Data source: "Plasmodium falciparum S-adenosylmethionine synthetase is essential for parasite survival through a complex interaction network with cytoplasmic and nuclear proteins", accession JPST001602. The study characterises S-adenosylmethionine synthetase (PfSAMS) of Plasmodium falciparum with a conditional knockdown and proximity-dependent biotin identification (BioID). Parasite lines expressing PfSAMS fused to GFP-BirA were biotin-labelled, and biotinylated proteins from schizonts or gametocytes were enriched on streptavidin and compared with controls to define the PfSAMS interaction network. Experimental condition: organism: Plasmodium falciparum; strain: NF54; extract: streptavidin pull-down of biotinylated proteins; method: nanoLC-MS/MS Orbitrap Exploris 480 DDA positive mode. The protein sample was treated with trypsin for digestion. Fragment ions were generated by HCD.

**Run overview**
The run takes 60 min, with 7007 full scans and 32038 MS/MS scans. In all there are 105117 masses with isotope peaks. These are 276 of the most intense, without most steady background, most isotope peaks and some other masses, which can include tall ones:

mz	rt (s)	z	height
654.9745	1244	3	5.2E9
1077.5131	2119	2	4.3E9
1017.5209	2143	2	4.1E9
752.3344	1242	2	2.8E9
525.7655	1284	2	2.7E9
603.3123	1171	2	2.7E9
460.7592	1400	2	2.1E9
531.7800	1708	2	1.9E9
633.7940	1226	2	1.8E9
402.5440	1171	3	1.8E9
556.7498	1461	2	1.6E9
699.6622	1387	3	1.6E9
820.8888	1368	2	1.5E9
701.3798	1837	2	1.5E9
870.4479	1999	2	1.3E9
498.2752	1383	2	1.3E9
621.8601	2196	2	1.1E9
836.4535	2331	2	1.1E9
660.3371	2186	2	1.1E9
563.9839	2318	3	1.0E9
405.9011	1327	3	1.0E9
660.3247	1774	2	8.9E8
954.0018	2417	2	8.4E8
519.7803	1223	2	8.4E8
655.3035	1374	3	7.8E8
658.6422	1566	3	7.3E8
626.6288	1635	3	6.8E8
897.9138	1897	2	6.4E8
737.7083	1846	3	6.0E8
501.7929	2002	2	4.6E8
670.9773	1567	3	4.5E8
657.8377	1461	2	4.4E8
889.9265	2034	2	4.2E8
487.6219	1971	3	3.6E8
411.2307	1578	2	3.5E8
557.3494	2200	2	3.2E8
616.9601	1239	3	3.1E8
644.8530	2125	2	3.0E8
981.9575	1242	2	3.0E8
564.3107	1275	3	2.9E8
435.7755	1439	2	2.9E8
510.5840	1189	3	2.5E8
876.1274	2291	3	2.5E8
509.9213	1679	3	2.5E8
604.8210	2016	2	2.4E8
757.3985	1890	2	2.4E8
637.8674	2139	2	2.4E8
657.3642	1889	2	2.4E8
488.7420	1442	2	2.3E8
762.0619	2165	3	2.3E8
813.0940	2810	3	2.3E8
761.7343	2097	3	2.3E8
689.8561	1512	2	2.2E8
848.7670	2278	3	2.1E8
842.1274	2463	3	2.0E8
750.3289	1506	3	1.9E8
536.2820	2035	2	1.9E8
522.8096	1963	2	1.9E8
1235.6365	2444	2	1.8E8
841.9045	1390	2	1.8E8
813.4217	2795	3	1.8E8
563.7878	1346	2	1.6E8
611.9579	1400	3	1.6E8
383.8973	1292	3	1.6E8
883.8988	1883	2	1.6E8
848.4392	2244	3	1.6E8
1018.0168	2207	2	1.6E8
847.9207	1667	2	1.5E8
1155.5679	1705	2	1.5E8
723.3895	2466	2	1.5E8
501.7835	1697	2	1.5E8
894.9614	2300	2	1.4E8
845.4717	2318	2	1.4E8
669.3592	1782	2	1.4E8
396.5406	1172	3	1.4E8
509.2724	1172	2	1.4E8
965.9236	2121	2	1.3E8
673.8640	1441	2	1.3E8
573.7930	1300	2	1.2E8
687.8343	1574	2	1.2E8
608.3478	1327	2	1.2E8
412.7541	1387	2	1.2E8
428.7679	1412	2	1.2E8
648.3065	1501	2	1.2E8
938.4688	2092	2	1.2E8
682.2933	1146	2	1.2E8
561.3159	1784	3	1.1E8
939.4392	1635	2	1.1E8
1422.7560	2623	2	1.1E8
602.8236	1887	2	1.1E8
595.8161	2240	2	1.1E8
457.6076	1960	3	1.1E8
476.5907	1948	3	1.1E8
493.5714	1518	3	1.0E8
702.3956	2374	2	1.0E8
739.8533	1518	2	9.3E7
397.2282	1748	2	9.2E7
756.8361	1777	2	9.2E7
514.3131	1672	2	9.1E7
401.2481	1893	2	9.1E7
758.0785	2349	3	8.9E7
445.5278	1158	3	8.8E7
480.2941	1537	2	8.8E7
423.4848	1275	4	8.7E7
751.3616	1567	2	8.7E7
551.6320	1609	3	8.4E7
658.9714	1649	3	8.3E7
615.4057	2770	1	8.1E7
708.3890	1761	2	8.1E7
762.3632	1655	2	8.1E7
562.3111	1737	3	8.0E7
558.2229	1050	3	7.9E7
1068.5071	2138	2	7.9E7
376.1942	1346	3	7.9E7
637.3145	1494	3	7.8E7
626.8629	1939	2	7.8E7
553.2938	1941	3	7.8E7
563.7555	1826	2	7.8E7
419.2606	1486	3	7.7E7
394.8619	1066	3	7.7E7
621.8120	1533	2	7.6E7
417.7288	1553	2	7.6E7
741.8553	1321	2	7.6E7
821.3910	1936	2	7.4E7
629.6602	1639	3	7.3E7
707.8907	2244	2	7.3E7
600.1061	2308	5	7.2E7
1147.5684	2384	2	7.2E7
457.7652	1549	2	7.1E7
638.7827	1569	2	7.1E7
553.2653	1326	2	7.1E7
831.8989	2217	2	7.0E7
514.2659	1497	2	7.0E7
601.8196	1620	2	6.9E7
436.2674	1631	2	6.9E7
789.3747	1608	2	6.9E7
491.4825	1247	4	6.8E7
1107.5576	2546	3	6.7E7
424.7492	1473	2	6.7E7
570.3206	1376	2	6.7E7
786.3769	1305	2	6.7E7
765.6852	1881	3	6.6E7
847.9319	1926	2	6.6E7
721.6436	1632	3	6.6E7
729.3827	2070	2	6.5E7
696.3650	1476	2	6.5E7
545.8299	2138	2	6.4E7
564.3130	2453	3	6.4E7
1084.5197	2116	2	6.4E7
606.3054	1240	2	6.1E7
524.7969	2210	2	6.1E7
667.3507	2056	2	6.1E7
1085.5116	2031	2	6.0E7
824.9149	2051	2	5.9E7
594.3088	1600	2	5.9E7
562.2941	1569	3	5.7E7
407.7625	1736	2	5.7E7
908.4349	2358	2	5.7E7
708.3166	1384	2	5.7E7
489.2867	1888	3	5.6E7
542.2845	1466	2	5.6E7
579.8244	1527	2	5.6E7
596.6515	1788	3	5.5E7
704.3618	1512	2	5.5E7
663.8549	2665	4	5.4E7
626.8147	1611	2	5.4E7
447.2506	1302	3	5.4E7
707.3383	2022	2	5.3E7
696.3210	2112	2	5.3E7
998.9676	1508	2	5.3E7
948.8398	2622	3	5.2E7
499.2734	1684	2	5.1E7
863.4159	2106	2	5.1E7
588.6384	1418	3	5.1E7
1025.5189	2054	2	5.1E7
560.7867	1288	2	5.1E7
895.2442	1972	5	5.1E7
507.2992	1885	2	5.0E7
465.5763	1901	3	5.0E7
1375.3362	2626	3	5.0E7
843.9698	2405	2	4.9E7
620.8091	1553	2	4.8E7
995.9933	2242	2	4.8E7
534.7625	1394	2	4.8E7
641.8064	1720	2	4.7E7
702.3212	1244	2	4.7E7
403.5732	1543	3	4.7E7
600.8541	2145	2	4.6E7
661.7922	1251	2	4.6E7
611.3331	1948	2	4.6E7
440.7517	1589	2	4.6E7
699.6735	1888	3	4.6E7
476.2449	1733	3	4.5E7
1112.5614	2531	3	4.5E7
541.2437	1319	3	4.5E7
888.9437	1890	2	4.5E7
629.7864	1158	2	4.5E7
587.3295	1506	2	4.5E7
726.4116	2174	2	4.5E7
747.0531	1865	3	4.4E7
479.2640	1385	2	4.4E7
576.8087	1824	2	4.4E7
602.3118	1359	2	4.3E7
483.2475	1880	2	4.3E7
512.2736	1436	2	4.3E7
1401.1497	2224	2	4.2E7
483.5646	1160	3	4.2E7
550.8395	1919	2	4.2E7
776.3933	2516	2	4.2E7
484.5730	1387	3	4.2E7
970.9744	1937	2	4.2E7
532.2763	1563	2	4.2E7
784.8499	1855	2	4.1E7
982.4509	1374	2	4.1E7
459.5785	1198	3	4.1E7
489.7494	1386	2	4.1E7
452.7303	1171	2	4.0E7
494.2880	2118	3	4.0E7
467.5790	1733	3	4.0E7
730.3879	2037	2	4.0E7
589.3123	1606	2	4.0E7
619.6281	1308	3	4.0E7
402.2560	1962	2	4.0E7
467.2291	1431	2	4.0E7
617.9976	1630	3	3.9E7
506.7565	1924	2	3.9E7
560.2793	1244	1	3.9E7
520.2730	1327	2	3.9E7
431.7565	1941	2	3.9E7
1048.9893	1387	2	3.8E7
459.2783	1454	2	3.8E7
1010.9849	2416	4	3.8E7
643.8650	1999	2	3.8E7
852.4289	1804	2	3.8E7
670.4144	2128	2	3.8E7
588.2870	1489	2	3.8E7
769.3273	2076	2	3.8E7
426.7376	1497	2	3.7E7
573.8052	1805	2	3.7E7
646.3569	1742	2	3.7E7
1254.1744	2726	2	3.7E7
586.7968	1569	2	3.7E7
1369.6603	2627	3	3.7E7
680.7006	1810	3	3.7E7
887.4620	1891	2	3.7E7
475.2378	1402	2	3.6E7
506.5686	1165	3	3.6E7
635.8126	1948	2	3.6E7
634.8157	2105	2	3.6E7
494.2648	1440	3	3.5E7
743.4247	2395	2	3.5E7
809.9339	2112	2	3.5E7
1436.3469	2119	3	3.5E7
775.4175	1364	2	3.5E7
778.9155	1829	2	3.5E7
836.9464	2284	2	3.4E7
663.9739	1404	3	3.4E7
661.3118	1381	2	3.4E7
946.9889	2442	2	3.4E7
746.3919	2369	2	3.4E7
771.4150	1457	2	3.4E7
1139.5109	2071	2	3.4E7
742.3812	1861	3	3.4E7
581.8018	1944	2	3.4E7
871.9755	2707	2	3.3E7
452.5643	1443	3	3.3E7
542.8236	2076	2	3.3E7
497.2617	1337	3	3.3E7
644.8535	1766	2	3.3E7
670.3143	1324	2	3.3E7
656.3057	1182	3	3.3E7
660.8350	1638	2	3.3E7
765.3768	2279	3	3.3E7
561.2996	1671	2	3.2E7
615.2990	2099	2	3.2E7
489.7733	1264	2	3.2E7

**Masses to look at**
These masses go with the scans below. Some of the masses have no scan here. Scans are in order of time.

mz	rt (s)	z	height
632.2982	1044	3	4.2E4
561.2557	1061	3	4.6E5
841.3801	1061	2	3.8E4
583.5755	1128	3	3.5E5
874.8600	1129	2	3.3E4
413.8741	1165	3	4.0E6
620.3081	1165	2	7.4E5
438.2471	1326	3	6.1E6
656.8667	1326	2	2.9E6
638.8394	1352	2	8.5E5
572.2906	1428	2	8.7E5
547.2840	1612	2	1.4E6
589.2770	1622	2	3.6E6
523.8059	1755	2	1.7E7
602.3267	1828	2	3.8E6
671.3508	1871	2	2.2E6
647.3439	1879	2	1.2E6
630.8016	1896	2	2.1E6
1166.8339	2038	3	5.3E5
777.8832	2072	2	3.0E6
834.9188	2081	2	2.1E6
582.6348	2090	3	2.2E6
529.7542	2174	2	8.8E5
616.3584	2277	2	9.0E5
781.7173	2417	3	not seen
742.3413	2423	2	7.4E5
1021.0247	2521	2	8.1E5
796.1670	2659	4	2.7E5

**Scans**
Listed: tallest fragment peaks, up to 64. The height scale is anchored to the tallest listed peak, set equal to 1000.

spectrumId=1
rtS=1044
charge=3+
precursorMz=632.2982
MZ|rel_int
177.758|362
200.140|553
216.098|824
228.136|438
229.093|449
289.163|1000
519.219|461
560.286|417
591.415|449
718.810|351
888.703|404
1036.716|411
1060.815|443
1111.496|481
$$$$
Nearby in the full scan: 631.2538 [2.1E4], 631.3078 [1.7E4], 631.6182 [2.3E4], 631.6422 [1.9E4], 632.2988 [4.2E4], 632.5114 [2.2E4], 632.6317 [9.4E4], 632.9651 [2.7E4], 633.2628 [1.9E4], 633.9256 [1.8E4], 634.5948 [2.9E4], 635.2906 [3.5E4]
Annotated peaks: 289.163 -> y2; 519.219 -> y4; 1111.496 -> y9; 216.098 -> b2
ID: NTNINNINNNHIDDNR
Conf.: 90%
Runners-up: none close

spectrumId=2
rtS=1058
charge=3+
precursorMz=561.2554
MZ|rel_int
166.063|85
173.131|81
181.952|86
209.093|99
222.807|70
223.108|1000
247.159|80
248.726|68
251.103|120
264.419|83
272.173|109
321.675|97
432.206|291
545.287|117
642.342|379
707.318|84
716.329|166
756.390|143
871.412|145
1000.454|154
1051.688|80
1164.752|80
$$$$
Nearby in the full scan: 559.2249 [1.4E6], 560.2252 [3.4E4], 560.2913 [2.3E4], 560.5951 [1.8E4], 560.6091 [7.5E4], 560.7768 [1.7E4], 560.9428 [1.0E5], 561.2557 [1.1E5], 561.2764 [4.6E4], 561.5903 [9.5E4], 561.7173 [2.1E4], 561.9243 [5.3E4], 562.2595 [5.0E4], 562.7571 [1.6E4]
Annotated peaks: 272.173 -> y2; 432.206 -> y3; 545.287 -> y4; 642.342 -> y5; 321.675 -> y5²⁺; 756.390 -> y6; 871.412 -> y7; 1000.454 -> y8; 716.329 -> y12²⁺; 251.103 -> b2; 707.318 -> y12-H2O²⁺; 223.108 -> a2
ID: SYESSKEDNPIC(+57.02)PR
Conf.: 99%
Runners-up: none close

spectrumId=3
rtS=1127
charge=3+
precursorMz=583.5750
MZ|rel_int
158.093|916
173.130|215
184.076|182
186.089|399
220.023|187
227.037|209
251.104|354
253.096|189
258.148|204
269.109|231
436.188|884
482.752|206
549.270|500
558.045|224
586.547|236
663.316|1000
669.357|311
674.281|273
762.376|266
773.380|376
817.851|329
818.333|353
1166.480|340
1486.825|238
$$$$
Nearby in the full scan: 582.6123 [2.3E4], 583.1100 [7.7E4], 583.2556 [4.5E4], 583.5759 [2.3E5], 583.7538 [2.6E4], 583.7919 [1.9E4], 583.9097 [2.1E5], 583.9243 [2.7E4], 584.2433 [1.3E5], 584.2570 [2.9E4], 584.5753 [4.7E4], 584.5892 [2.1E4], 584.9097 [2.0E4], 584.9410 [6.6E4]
Annotated peaks: 436.188 -> y3; 549.270 -> y4; 663.316 -> y5; 762.376 -> y6; 1166.480 -> y9; 186.089 -> b2; 258.148 -> y2-H2O; 158.093 -> a2; 253.096 -> internal HD; 269.109 -> internal MH
ID: NAEMHDEC(+57.02)VNIC(+57.02)EK
Conf.: 90%
Runners-up: none close

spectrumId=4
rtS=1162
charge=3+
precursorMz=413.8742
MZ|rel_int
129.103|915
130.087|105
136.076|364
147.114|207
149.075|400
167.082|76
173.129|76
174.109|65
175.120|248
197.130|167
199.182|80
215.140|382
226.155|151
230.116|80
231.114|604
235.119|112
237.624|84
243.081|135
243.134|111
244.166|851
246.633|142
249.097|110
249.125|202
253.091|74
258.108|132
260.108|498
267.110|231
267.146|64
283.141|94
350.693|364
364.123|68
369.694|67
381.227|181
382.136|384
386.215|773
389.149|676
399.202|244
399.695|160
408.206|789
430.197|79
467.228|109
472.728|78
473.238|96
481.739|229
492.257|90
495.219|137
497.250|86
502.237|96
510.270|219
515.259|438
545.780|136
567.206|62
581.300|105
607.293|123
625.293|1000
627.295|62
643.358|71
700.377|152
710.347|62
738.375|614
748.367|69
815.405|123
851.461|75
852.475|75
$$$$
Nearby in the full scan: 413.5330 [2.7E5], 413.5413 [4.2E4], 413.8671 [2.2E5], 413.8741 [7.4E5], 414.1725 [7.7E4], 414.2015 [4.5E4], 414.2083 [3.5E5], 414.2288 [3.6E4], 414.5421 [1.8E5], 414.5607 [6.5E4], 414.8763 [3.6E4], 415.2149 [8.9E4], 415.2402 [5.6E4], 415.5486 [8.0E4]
Annotated peaks: 147.114 -> y1; 244.166 -> y2; 381.227 -> y3; 510.270 -> y4; 625.293 -> y5; 738.375 -> y6; 369.694 -> y6²⁺; 851.461 -> y7; 260.108 -> b2; 389.149 -> b3; 502.237 -> b4; 129.103 -> y1-H2O; 130.087 -> y1-NH3; 226.155 -> y2-H2O; 492.257 -> y4-H2O; 246.633 -> y4-H2O²⁺; 607.293 -> y5-H2O; 545.780 -> y9-H2O²⁺; 243.081 -> b2-NH3; 382.136 -> internal DEH; 495.219 -> internal IDEH
ID: MQEIIDEHPK
Conf.: 99%
Runners-up: none close

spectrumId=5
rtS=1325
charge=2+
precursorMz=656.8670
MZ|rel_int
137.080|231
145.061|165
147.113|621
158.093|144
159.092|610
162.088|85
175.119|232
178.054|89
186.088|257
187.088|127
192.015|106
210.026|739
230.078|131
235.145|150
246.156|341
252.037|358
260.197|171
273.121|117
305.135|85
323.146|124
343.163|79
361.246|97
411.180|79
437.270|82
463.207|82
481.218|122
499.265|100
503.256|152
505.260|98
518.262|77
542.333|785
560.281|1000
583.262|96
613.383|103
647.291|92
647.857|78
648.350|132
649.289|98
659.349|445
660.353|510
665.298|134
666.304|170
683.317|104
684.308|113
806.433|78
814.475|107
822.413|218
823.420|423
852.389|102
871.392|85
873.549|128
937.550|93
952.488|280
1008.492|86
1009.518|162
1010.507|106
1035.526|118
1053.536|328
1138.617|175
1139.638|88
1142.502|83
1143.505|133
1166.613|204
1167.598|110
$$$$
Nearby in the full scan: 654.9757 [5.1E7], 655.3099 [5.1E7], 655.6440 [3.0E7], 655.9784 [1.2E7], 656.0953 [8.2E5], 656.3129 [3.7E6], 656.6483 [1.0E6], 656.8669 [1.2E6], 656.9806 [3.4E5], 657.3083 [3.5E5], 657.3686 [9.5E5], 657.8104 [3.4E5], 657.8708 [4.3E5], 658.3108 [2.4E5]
Annotated peaks: 147.113 -> y1; 260.197 -> y2; 361.246 -> y3; 814.475 -> y7; 542.333 -> y9²⁺; 230.078 -> b2; 343.163 -> b3; 499.265 -> b4; 952.488 -> b8; 1053.536 -> b9; 1166.613 -> b10; 1035.526 -> b9-H2O; 518.262 -> b9-H2O²⁺; 647.857 -> p-H2O²⁺; 648.350 -> p-NH3²⁺
ID: NDIRPLNETLK
Conf.: 99%
Runners-up: none close

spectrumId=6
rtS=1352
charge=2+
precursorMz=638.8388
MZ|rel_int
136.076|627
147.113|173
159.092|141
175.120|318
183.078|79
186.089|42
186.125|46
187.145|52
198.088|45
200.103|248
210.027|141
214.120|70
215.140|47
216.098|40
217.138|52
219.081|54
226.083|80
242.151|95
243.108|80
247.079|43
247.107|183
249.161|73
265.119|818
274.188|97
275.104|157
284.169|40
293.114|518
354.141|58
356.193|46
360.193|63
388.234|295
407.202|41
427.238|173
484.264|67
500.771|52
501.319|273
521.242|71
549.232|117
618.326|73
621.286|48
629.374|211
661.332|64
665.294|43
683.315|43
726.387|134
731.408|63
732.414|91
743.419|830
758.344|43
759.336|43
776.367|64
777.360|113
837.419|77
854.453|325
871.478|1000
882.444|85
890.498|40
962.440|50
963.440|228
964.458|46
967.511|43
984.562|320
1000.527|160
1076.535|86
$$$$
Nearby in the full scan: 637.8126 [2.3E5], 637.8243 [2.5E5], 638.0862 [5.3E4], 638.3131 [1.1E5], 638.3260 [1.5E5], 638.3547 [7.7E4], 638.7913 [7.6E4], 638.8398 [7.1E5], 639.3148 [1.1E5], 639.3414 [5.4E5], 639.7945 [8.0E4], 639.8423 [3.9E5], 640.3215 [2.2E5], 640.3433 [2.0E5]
Annotated peaks: 175.120 -> y1; 274.188 -> y2; 388.234 -> y3; 501.319 -> y4; 629.374 -> y5; 743.419 -> y6; 871.478 -> y7; 984.562 -> y8; 293.114 -> b2; 776.367 -> b6; 726.387 -> y6-NH3; 854.453 -> y7-NH3; 275.104 -> b2-H2O; 758.344 -> b6-H2O; 759.336 -> b6-NH3; 265.119 -> a2; 186.125 -> internal NV-CO; 214.120 -> internal NV; 242.151 -> internal IQ; 243.108 -> internal QN; 356.193 -> internal IQN; 136.076 -> Y immonium
ID: EYIQNQINVR
Conf.: 99%
Runners-up: none close

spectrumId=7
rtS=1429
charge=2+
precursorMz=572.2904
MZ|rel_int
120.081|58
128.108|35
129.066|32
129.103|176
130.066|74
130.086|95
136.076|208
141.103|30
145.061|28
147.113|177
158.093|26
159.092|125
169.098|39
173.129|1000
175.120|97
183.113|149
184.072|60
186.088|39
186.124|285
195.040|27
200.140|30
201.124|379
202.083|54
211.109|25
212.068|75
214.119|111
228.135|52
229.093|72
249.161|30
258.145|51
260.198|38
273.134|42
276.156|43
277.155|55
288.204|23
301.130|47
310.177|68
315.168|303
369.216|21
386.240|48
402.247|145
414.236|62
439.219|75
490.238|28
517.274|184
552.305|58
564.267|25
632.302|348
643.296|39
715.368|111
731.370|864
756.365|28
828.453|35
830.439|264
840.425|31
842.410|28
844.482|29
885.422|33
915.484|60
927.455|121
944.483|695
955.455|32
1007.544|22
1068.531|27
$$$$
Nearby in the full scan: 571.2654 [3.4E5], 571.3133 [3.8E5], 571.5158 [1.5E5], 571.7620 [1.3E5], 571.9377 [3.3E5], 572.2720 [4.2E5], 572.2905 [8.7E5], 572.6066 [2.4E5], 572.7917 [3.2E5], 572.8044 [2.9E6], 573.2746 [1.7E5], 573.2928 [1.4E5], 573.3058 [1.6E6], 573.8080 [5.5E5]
Annotated peaks: 147.113 -> y1; 276.156 -> y2; 439.219 -> y3; 552.305 -> y4; 715.368 -> y5; 828.453 -> y6; 915.484 -> y7; 229.093 -> b2; 129.103 -> y1-H2O; 130.086 -> y1-NH3; 258.145 -> y2-H2O; 212.068 -> b2-NH3; 136.076 -> Y immonium
ID: NNSLYLYEK
Conf.: 90%
Runners-up: none close

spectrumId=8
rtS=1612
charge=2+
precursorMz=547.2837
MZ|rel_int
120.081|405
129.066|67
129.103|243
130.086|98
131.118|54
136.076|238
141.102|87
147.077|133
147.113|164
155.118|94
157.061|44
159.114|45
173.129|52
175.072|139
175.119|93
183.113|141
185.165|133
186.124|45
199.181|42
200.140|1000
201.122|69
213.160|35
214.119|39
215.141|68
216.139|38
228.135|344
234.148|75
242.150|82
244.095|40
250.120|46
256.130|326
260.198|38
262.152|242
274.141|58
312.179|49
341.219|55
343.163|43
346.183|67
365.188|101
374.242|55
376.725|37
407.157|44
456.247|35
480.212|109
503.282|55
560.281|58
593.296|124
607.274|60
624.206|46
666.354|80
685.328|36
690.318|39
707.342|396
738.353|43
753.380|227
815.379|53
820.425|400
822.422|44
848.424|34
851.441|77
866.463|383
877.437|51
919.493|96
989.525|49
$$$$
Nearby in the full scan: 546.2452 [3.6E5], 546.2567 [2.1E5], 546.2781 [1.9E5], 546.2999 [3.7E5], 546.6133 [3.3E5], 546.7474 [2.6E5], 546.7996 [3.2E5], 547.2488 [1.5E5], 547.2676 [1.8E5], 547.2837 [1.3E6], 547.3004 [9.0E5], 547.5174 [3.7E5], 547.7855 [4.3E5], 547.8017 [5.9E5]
Annotated peaks: 147.113 -> y1; 234.148 -> y2; 365.188 -> y3; 480.212 -> y4; 593.296 -> y5; 707.342 -> y6; 820.425 -> y7; 919.493 -> y8; 175.072 -> b2; 274.141 -> b3; 129.103 -> y1-H2O; 130.086 -> y1-NH3; 690.318 -> y6-NH3; 157.061 -> b2-H2O; 256.130 -> b3-H2O; 147.077 -> a2; 343.163 -> internal NLD; 456.247 -> internal INLD
ID: SSVINLDMSK
Conf.: 99%
Runners-up: none close
Further peaks fit a co-eluting peptide: NILSYENIK (2+, m/z 547.30): 228.135 -> b2; 260.198 -> y2; 341.219 -> b3; 374.242 -> y3; 503.282 -> y4; 753.380 -> y6; 866.463 -> y7

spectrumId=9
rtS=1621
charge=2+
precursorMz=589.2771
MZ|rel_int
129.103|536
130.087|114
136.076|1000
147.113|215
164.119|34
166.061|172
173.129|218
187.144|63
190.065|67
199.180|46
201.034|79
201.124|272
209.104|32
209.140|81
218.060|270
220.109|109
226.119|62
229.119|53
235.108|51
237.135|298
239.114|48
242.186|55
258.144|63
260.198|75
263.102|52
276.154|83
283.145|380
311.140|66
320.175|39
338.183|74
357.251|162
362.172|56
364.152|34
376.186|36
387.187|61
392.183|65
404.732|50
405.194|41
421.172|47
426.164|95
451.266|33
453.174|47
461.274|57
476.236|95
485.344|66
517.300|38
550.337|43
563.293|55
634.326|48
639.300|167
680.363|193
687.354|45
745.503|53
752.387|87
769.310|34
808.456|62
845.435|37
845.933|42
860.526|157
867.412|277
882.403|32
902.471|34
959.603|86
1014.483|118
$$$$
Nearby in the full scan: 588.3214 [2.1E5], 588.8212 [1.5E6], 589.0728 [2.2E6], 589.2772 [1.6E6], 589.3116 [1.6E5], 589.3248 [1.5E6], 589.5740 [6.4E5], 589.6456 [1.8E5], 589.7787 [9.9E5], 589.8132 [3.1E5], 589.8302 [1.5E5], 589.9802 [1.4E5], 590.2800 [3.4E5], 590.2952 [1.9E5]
Annotated peaks: 147.113 -> y1; 276.154 -> y2; 405.194 -> y3; 476.236 -> y4; 639.300 -> y5; 752.387 -> y6; 867.412 -> y7; 1014.483 -> y8; 311.140 -> b2; 426.164 -> b3; 129.103 -> y1-H2O; 130.087 -> y1-NH3; 258.144 -> y2-H2O; 387.187 -> y3-H2O; 283.145 -> a2; 364.152 -> internal YAE; 376.186 -> internal FDI; 392.183 -> internal DIY; 136.076 -> Y immonium
ID: YFDIYAEEK
Conf.: 99%
Runners-up: none close
Further peaks fit a co-eluting peptide: VHTVLISTQHAEDIKYEQLK (4+, m/z 588.82): 237.135 -> b2; 260.198 -> y2; 338.183 -> b3; 517.300 -> y4; 550.337 -> b5; 680.363 -> y5; 808.456 -> y6

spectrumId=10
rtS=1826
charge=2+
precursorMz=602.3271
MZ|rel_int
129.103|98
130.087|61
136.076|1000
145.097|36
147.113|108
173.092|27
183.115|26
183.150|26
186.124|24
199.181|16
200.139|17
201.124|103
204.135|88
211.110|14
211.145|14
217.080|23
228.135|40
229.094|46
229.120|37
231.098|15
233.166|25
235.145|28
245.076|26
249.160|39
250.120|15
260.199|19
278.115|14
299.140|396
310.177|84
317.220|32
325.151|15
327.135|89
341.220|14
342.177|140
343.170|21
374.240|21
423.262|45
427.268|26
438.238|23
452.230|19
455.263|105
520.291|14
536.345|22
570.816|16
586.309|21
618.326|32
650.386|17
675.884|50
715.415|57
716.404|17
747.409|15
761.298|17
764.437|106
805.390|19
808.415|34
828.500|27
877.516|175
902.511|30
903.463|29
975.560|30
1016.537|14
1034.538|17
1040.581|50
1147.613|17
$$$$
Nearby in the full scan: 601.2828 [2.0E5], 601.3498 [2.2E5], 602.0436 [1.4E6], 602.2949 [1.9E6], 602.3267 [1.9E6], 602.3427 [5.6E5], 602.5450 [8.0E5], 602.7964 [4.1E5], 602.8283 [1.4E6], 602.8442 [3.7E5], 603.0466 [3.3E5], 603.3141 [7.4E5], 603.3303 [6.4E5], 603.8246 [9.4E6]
Annotated peaks: 147.113 -> y1; 310.177 -> y2; 423.262 -> y3; 536.345 -> y4; 650.386 -> y5; 764.437 -> y6; 877.516 -> y7; 1040.581 -> y8; 327.135 -> b2; 129.103 -> y1-H2O; 130.087 -> y1-NH3; 747.409 -> y6-NH3; 299.140 -> a2; 200.139 -> internal IN-CO; 228.135 -> internal IN; 229.094 -> internal NN; 341.220 -> internal NLI; 342.177 -> internal INN; 455.263 -> internal INNL; 136.076 -> Y immonium
ID: YYINNLIYK
Conf.: 99%
Runners-up: none close

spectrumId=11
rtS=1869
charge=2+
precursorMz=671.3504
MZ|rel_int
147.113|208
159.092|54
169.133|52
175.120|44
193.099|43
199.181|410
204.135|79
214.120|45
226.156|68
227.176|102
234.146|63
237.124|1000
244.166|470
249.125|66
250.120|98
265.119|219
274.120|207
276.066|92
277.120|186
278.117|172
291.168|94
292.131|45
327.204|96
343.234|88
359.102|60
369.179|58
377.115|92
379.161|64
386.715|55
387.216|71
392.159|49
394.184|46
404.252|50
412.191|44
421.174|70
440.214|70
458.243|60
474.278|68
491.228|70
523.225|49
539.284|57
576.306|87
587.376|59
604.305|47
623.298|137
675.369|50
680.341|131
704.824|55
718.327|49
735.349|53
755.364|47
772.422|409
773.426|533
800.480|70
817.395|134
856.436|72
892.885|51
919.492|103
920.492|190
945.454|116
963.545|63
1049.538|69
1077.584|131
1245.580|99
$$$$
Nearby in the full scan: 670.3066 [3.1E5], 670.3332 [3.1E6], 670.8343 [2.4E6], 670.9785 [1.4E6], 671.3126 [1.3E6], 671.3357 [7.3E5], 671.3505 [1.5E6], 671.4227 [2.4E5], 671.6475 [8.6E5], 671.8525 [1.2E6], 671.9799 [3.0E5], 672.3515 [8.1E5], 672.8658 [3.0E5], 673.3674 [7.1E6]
Annotated peaks: 147.113 -> y1; 244.166 -> y2; 343.234 -> y3; 474.278 -> y4; 800.480 -> y7; 963.545 -> y8; 1077.584 -> y9; 539.284 -> y9²⁺; 265.119 -> b2; 379.161 -> b3; 226.156 -> y2-H2O; 237.124 -> a2; 327.204 -> internal NVL; 392.159 -> internal NYN; 458.243 -> internal NVLM; 491.228 -> internal NYNV
ID: TYNYNVLMVPK
Conf.: 99%
Runners-up: none close

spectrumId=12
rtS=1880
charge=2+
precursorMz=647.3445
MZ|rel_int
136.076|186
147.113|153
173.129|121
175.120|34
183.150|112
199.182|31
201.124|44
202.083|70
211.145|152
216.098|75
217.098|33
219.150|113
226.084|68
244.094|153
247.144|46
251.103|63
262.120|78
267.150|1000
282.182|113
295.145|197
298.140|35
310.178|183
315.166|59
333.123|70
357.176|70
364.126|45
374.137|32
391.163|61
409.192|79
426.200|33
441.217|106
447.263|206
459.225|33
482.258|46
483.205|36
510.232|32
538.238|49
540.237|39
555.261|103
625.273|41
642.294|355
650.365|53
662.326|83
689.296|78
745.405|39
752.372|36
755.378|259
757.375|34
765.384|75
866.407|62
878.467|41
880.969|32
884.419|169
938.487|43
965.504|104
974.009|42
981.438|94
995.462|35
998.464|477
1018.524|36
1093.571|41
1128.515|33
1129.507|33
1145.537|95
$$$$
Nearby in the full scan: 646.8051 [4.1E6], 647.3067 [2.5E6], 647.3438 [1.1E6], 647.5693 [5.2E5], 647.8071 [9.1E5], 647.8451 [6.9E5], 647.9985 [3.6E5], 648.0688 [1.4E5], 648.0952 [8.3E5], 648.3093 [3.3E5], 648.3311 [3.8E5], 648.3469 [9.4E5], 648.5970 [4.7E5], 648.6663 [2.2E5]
Annotated peaks: 175.120 -> y1; 650.365 -> y5; 765.384 -> y6; 878.467 -> y7; 965.504 -> y8; 1093.571 -> y9; 201.124 -> b2; 1018.524 -> b9; 173.129 -> a2
ID: SIQSLDFNITR
Conf.: 90%
Runners-up: none close
Further peaks fit a co-eluting peptide: FFNELSNMYK (2+, m/z 646.81): 147.113 -> y1; 295.145 -> b2; 310.178 -> y2; 441.217 -> y3; 555.261 -> y4; 642.294 -> y5; 755.378 -> y6; 884.419 -> y7; 998.464 -> y8; 1145.537 -> y9

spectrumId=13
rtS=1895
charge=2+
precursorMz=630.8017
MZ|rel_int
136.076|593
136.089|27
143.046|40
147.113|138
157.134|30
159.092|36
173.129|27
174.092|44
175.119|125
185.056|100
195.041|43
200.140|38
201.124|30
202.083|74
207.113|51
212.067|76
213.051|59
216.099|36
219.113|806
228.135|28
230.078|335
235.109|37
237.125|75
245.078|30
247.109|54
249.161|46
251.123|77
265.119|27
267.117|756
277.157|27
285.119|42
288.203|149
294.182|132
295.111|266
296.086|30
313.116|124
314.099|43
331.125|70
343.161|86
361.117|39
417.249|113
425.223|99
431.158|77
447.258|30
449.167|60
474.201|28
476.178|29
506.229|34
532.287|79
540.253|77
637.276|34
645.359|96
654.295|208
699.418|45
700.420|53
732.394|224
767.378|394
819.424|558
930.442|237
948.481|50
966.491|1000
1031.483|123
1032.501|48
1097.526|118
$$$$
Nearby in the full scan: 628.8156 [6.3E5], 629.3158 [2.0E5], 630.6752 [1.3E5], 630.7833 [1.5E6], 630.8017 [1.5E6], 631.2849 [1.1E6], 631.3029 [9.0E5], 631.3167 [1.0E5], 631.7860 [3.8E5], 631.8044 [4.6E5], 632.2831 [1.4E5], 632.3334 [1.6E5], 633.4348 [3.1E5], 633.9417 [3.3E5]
Annotated peaks: 175.119 -> y1; 288.203 -> y2; 417.249 -> y3; 645.359 -> y5; 732.394 -> y6; 819.424 -> y7; 966.491 -> y8; 1097.526 -> y9; 295.111 -> b2; 948.481 -> y8-H2O; 267.117 -> a2; 173.129 -> internal SI-CO; 201.124 -> internal SI; 207.113 -> internal FS-CO; 235.109 -> internal FS; 245.078 -> internal DE; 136.076 -> Y immonium
ID: YMFSSIDEIR
Conf.: 99%
Runners-up: none close
Further peaks fit a co-eluting peptide: DNTYLNDMFK (2+, m/z 630.78): 147.113 -> y1; 230.078 -> b2; 294.182 -> y2; 331.125 -> b3; 425.223 -> y3; 540.253 -> y4; 654.295 -> y5; 767.378 -> y6; 930.442 -> y7; 1031.483 -> y8

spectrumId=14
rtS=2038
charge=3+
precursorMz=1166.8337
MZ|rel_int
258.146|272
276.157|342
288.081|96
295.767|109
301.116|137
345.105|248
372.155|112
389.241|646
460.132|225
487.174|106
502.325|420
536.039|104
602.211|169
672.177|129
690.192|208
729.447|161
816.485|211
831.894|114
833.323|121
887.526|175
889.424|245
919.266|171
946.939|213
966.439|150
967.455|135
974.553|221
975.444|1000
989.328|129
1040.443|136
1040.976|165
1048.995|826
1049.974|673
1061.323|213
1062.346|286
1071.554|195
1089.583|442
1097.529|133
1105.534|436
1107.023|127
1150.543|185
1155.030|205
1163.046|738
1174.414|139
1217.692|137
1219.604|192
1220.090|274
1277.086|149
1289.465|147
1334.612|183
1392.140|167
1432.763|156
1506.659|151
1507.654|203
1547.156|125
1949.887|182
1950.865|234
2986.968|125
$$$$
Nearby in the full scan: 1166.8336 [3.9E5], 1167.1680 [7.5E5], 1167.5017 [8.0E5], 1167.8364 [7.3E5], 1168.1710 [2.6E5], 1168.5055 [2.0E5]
Annotated peaks: 276.157 -> y2; 389.241 -> y3; 502.325 -> y4; 729.447 -> y6; 816.485 -> y7; 887.526 -> y8; 974.553 -> y9; 1089.583 -> y10; 1217.692 -> y11; 1432.763 -> y13; 889.424 -> y16²⁺; 946.939 -> y17²⁺; 1949.887 -> y18; 975.444 -> y18²⁺; 1048.995 -> y19²⁺; 1105.534 -> y20²⁺; 1163.046 -> y21²⁺; 1219.604 -> y22²⁺; 1277.086 -> y23²⁺; 1506.659 -> y27²⁺; 372.155 -> b5; 487.174 -> b6; 602.211 -> b7; 1061.323 -> b11; 1174.414 -> b12; 1289.465 -> b13; 258.146 -> y2-H2O; 1071.554 -> y10-H2O; 966.439 -> y18-H2O²⁺; 288.081 -> internal GDD; 301.116 -> internal AGGD; 345.105 -> internal DDN; 460.132 -> internal DDDN
ID: AAGGDDDDDNDIDLFGDDDDNTKDSASNLLLEK
Conf.: 99%
Runners-up: none close

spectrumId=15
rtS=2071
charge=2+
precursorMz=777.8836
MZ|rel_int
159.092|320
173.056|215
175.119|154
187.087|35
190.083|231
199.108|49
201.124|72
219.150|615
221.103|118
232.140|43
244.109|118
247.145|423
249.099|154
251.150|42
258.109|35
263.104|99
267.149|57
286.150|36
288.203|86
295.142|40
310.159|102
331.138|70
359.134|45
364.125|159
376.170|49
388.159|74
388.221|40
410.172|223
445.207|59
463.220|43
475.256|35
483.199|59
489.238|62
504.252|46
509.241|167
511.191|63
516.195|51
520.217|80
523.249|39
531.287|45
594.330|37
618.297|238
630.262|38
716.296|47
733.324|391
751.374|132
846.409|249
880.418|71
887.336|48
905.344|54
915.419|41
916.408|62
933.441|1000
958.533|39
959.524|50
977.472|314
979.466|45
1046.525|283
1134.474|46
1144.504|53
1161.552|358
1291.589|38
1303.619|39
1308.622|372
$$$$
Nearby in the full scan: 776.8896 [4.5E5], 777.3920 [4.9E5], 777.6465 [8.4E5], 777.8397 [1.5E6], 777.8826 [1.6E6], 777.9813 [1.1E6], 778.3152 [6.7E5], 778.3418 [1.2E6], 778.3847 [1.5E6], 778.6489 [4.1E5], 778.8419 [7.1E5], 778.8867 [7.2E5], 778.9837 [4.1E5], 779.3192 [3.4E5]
Annotated peaks: 175.119 -> y1; 232.140 -> y2; 504.252 -> y5; 618.297 -> y6; 733.324 -> y7; 846.409 -> y8; 933.441 -> y9; 1046.525 -> y10; 1161.552 -> y11; 1308.622 -> y12; 247.145 -> b2; 509.241 -> b4; 286.150 -> y3-NH3; 716.296 -> y7-NH3; 916.408 -> y9-NH3; 1291.589 -> y12-NH3; 219.150 -> a2; 201.124 -> internal IS; 263.104 -> internal FD; 267.149 -> internal FF-CO; 295.142 -> internal FF; 410.172 -> internal FFD; 463.220 -> internal FDIS
ID: VFFDISIDNSNAGR
Conf.: 99%
Runners-up: none close

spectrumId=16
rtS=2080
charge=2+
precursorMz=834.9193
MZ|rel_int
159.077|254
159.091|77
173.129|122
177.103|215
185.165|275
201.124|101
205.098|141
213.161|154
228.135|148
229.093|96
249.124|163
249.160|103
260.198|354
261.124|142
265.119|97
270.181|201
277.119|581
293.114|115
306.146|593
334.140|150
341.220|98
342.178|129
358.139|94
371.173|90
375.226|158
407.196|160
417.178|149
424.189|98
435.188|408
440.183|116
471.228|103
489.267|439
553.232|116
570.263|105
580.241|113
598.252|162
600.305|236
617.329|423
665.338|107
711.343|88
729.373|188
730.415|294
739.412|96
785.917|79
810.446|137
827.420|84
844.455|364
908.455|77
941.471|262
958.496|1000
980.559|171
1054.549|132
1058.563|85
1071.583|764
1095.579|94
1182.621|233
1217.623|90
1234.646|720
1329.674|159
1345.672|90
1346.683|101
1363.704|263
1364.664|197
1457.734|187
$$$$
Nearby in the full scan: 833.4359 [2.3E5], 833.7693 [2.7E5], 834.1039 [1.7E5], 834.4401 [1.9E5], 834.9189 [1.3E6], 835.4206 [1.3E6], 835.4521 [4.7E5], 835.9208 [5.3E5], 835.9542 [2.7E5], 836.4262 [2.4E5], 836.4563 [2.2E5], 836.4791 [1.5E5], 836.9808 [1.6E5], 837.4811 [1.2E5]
Annotated peaks: 260.198 -> y2; 375.226 -> y3; 489.267 -> y4; 617.329 -> y5; 730.415 -> y6; 844.455 -> y7; 958.496 -> y8; 1071.583 -> y9; 1234.646 -> y10; 1363.704 -> y11; 159.077 -> b2; 306.146 -> b3; 435.188 -> b4; 598.252 -> b5; 711.343 -> b6; 600.305 -> y5-NH3; 827.420 -> y7-NH3; 941.471 -> y8-NH3; 1054.549 -> y9-NH3; 1217.623 -> y10-NH3; 1345.672 -> y11-H2O; 417.178 -> b4-H2O; 580.241 -> b5-H2O; 407.196 -> a4; 177.103 -> internal GF-CO; 205.098 -> internal GF; 228.135 -> internal LN; 229.093 -> internal NN; 249.124 -> internal FE-CO; 265.119 -> internal EY-CO; 277.119 -> internal FE; 293.114 -> internal EY; 334.140 -> internal GFE; 342.178 -> internal LNN; 358.139 -> internal QND; 440.183 -> internal FEY; 1346.683 -> y11-H2O iso1
ID: TGFEYLNNLQNDLK
Conf.: 99%
Runners-up: none close

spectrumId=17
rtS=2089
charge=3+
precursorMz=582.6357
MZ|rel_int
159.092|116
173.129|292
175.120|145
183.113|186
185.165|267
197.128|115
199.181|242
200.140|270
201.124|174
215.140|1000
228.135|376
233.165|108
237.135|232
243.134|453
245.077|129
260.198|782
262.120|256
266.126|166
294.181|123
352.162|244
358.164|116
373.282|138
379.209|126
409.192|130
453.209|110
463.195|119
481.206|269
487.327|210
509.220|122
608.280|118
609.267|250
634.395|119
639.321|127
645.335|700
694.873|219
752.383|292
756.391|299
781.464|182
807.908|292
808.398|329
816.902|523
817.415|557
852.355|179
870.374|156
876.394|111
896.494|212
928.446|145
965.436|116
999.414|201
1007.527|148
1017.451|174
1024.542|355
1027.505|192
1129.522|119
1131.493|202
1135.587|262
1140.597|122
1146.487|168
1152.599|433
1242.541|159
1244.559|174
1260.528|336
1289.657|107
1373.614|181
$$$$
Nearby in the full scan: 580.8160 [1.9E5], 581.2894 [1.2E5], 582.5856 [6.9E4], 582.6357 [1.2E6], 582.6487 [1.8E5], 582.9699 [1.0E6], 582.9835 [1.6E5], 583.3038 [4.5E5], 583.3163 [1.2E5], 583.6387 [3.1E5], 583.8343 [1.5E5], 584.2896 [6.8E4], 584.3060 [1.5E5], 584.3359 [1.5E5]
Annotated peaks: 260.198 -> y2; 373.282 -> y3; 487.327 -> y4; 634.395 -> y5; 781.464 -> y6; 896.494 -> y7; 1024.542 -> y8; 1152.599 -> y9; 1289.657 -> y10; 645.335 -> y10²⁺; 694.873 -> y11²⁺; 752.383 -> y12²⁺; 816.902 -> y13²⁺; 243.134 -> b2; 358.164 -> b3; 965.436 -> b8; 1373.614 -> b11; 1007.527 -> y8-NH3; 1135.587 -> y9-NH3; 807.908 -> y13-H2O²⁺; 808.398 -> y13-NH3²⁺; 1242.541 -> b10-NH3; 215.140 -> a2; 200.140 -> internal NI-CO; 228.135 -> internal NI; 237.135 -> internal VH; 245.077 -> internal ED; 262.120 -> internal FN; 266.126 -> internal HQ; 352.162 -> internal DVH; 481.206 -> internal EDVH
ID: IEDVHQQDFFNILK
Conf.: 99%
Runners-up: none close

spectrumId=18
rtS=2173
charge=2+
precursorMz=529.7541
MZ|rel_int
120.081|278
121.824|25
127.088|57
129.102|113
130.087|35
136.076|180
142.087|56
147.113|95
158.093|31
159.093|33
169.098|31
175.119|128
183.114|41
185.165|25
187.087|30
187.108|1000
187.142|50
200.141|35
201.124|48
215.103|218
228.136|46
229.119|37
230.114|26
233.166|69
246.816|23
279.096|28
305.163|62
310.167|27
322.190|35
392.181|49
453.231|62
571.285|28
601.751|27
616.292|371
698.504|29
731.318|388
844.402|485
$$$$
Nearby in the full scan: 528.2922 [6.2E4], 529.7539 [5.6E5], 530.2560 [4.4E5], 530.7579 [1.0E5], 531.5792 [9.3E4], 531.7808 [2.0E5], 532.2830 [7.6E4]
Annotated peaks: 175.119 -> y1; 322.190 -> y2; 453.231 -> y3; 616.292 -> y4; 731.318 -> y5; 844.402 -> y6; 215.103 -> b2; 158.093 -> y1-NH3; 305.163 -> y2-NH3; 187.108 -> a2; 201.124 -> internal LD-CO; 229.119 -> internal LD; 279.096 -> internal DY; 392.181 -> internal LDY; 120.081 -> F immonium; 136.076 -> Y immonium
ID: DVLDYMFR
Conf.: 99%
Runners-up: none close

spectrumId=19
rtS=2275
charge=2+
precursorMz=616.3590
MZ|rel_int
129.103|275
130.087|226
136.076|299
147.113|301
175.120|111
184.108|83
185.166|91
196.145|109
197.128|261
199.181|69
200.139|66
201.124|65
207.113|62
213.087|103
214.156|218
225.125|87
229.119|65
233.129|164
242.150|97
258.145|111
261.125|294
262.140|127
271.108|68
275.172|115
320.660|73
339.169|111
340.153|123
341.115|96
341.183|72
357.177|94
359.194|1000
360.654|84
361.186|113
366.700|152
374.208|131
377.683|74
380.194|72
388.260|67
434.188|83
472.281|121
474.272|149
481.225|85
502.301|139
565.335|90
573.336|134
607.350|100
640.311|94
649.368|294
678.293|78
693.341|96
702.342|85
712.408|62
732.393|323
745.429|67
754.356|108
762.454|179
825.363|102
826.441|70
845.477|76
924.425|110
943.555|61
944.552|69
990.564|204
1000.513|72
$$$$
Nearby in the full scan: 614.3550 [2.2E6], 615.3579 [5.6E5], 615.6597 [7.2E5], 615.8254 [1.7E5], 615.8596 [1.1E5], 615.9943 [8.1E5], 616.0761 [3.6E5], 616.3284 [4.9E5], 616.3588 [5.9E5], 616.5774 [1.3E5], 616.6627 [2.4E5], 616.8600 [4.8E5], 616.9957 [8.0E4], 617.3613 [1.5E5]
Annotated peaks: 147.113 -> y1; 275.172 -> y2; 388.260 -> y3; 502.301 -> y4; 649.368 -> y5; 762.454 -> y6; 990.564 -> y8; 242.150 -> b2; 357.177 -> b3; 129.103 -> y1-H2O; 130.087 -> y1-NH3; 258.145 -> y2-NH3; 745.429 -> y6-NH3; 225.125 -> b2-NH3; 339.169 -> b3-H2O; 340.153 -> b3-NH3; 565.335 -> b5-H2O; 712.408 -> b6-H2O; 826.441 -> b7-H2O; 214.156 -> a2; 607.350 -> p-H2O²⁺
ID: QLDLLFNLQK
Conf.: 99%
Runners-up: none close
Further peaks fit a co-eluting peptide: NPYLEHFVLPYIPDK (3+, m/z 615.66): 262.140 -> y2; 359.194 -> y3; 472.281 -> y4; 732.393 -> y6; 754.356 -> b6; 845.477 -> y7; 944.552 -> y8

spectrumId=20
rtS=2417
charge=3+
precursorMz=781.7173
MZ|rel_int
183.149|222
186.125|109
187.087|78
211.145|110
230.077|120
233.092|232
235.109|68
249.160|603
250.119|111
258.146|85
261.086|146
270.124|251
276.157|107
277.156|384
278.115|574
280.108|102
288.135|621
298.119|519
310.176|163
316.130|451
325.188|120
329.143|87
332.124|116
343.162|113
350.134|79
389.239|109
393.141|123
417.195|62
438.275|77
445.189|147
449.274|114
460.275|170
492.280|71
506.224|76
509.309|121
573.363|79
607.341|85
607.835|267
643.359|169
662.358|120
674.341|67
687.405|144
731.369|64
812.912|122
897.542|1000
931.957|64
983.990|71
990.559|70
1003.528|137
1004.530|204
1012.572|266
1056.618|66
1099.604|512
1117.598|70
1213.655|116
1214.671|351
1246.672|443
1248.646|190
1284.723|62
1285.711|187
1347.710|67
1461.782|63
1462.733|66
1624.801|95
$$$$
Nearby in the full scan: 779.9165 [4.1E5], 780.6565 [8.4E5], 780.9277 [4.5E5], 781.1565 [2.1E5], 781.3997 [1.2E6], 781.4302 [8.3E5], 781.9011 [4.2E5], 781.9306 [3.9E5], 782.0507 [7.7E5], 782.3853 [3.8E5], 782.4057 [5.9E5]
Annotated peaks: 310.176 -> y2; 990.559 -> y8; 1248.646 -> y10; 1347.710 -> y11; 674.341 -> y11²⁺; 731.369 -> y12²⁺; 1624.801 -> y13; 812.912 -> y13²⁺; 983.990 -> y16²⁺; 278.115 -> b2; 261.086 -> b2-NH3; 250.119 -> a2
ID: YNVNDIYNVEEHMSVLLYK
Conf.: 90%
Runners-up: none close
Further peaks fit a co-eluting peptide: EWFSDPLNLAIEK (2+, m/z 781.40): 276.157 -> y2; 316.130 -> b2; 389.239 -> y3; 573.363 -> y5; 687.405 -> y6; 897.542 -> y8; 1012.572 -> y9; 1099.604 -> y10; 1246.672 -> y11

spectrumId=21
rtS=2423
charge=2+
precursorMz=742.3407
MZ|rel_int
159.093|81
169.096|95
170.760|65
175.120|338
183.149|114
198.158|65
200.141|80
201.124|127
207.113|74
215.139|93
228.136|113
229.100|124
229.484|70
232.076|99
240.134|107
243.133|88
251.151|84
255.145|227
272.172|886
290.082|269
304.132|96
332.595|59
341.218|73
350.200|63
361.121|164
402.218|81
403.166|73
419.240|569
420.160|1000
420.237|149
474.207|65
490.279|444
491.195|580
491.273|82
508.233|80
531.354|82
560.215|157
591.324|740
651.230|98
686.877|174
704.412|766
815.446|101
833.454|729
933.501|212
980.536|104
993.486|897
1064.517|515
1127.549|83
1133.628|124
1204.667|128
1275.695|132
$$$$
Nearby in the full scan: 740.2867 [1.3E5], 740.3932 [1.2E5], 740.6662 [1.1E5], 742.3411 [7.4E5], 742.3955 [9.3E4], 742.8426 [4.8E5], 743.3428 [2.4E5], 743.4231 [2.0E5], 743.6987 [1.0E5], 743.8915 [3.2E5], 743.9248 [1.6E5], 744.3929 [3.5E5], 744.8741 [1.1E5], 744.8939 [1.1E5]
Annotated peaks: 175.120 -> y1; 272.172 -> y2; 419.240 -> y3; 490.279 -> y4; 591.324 -> y5; 704.412 -> y6; 833.454 -> y7; 993.486 -> y8; 1064.517 -> y9; 420.160 -> b3; 491.195 -> b4; 651.230 -> b5; 255.145 -> y2-NH3; 402.218 -> y3-NH3; 815.446 -> y7-H2O; 229.100 -> a2; 215.139 -> internal LT; 232.076 -> internal AC(+57.02); 243.133 -> internal EL; 290.082 -> internal C(+57.02)E; 361.121 -> internal AC(+57.02)E; 403.166 -> internal C(+57.02)EL
ID: C(+39.99)IYAC(+57.02)ELTAFPR
Conf.: 70%
Runners-up: none close

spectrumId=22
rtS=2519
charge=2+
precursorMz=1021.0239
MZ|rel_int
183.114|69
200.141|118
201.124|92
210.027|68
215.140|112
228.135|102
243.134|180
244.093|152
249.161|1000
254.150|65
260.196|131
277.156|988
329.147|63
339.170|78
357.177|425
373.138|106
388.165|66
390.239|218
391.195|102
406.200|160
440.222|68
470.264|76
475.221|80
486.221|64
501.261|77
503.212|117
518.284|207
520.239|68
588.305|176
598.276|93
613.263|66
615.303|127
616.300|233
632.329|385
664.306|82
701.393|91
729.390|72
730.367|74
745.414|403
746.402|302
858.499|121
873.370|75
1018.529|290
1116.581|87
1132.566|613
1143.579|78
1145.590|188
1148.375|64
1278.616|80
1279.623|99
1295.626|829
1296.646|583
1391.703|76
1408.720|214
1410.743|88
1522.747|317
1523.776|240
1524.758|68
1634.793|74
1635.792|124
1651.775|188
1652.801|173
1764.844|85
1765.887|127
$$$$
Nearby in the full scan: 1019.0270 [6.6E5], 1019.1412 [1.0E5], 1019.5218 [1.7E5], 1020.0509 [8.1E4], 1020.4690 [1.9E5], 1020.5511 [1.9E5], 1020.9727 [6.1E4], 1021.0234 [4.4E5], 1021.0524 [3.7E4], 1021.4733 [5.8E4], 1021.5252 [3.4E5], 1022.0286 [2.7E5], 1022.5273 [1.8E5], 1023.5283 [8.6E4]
Annotated peaks: 260.196 -> y2; 518.284 -> y4; 632.329 -> y5; 745.414 -> y6; 858.499 -> y7; 1018.529 -> y8; 1132.566 -> y9; 1295.626 -> y10; 1408.720 -> y11; 1522.747 -> y12; 1651.775 -> y13; 277.156 -> b2; 390.239 -> b3; 746.402 -> b6; 1296.646 -> b10; 1523.776 -> b12; 1652.801 -> b13; 501.261 -> y4-NH3; 615.303 -> b5-H2O; 616.300 -> b5-NH3; 729.390 -> b6-NH3; 1278.616 -> b10-H2O; 1279.623 -> b10-NH3; 1391.703 -> b11-H2O; 1634.793 -> b13-H2O; 1635.792 -> b13-NH3; 1764.844 -> b14-NH3; 249.161 -> a2; 200.141 -> internal NL-CO; 215.140 -> internal LE-CO; 228.135 -> internal NL; 243.134 -> internal LE; 244.093 -> internal EN; 339.170 -> internal LEN-H2O; 357.177 -> internal LEN; 373.138 -> internal NEE; 388.165 -> internal NC(+57.02)I; 406.200 -> internal YLE; 470.264 -> internal LENL; 486.221 -> internal LNEE; 520.239 -> internal YLEN
ID: IYLENLYNC(+57.02)ILNEEIK
Conf.: 99%
Runners-up: none close

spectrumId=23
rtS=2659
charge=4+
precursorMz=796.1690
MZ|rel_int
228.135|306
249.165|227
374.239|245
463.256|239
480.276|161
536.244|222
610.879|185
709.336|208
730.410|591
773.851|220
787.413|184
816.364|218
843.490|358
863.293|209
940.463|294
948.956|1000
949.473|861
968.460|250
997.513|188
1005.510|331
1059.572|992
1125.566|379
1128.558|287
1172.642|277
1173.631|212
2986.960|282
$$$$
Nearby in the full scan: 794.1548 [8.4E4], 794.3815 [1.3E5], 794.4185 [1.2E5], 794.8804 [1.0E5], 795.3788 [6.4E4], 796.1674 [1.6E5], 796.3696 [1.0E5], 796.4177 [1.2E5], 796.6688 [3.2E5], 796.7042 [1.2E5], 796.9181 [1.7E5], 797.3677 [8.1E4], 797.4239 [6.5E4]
Annotated peaks: 374.239 -> y3; 730.410 -> y6; 843.490 -> y7; 1059.572 -> y9; 1172.642 -> y10; 816.364 -> b7; 948.956 -> b17²⁺; 1005.510 -> b18²⁺; 968.460 -> b9-H2O; 940.463 -> b17-NH3²⁺; 228.135 -> internal IN
ID: EKDSEINIGVGEFHINNIISELNEINIK
Conf.: 90%
Runners-up: none close

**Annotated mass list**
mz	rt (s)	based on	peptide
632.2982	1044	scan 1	NTNINNINNNHIDDNR
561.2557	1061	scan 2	SYESSKEDNPIC(+57.02)PR
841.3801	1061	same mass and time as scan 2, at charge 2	SYESSKEDNPIC(+57.02)PR
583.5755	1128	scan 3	NAEMHDEC(+57.02)VNIC(+57.02)EK
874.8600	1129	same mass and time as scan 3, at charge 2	NAEMHDEC(+57.02)VNIC(+57.02)EK
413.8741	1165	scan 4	MQEIIDEHPK
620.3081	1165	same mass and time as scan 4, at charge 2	MQEIIDEHPK
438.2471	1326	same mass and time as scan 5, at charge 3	NDIRPLNETLK
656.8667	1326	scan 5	NDIRPLNETLK
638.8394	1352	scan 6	EYIQNQINVR
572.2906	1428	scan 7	NNSLYLYEK
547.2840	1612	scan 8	SSVINLDMSK
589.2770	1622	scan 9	YFDIYAEEK
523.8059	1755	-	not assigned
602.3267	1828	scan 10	YYINNLIYK
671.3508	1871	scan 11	TYNYNVLMVPK
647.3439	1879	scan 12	SIQSLDFNITR
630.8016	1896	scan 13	YMFSSIDEIR
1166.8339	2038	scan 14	AAGGDDDDDNDIDLFGDDDDNTKDSASNLLLEK
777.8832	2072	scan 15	VFFDISIDNSNAGR
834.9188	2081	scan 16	TGFEYLNNLQNDLK
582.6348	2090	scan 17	IEDVHQQDFFNILK
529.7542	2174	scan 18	DVLDYMFR
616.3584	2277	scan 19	QLDLLFNLQK
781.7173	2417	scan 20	YNVNDIYNVEEHMSVLLYK
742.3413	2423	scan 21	C(+39.99)IYAC(+57.02)ELTAFPR (uncertain)
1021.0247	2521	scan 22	IYLENLYNC(+57.02)ILNEEIK
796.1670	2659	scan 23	EKDSEINIGVGEFHINNIISELNEINIK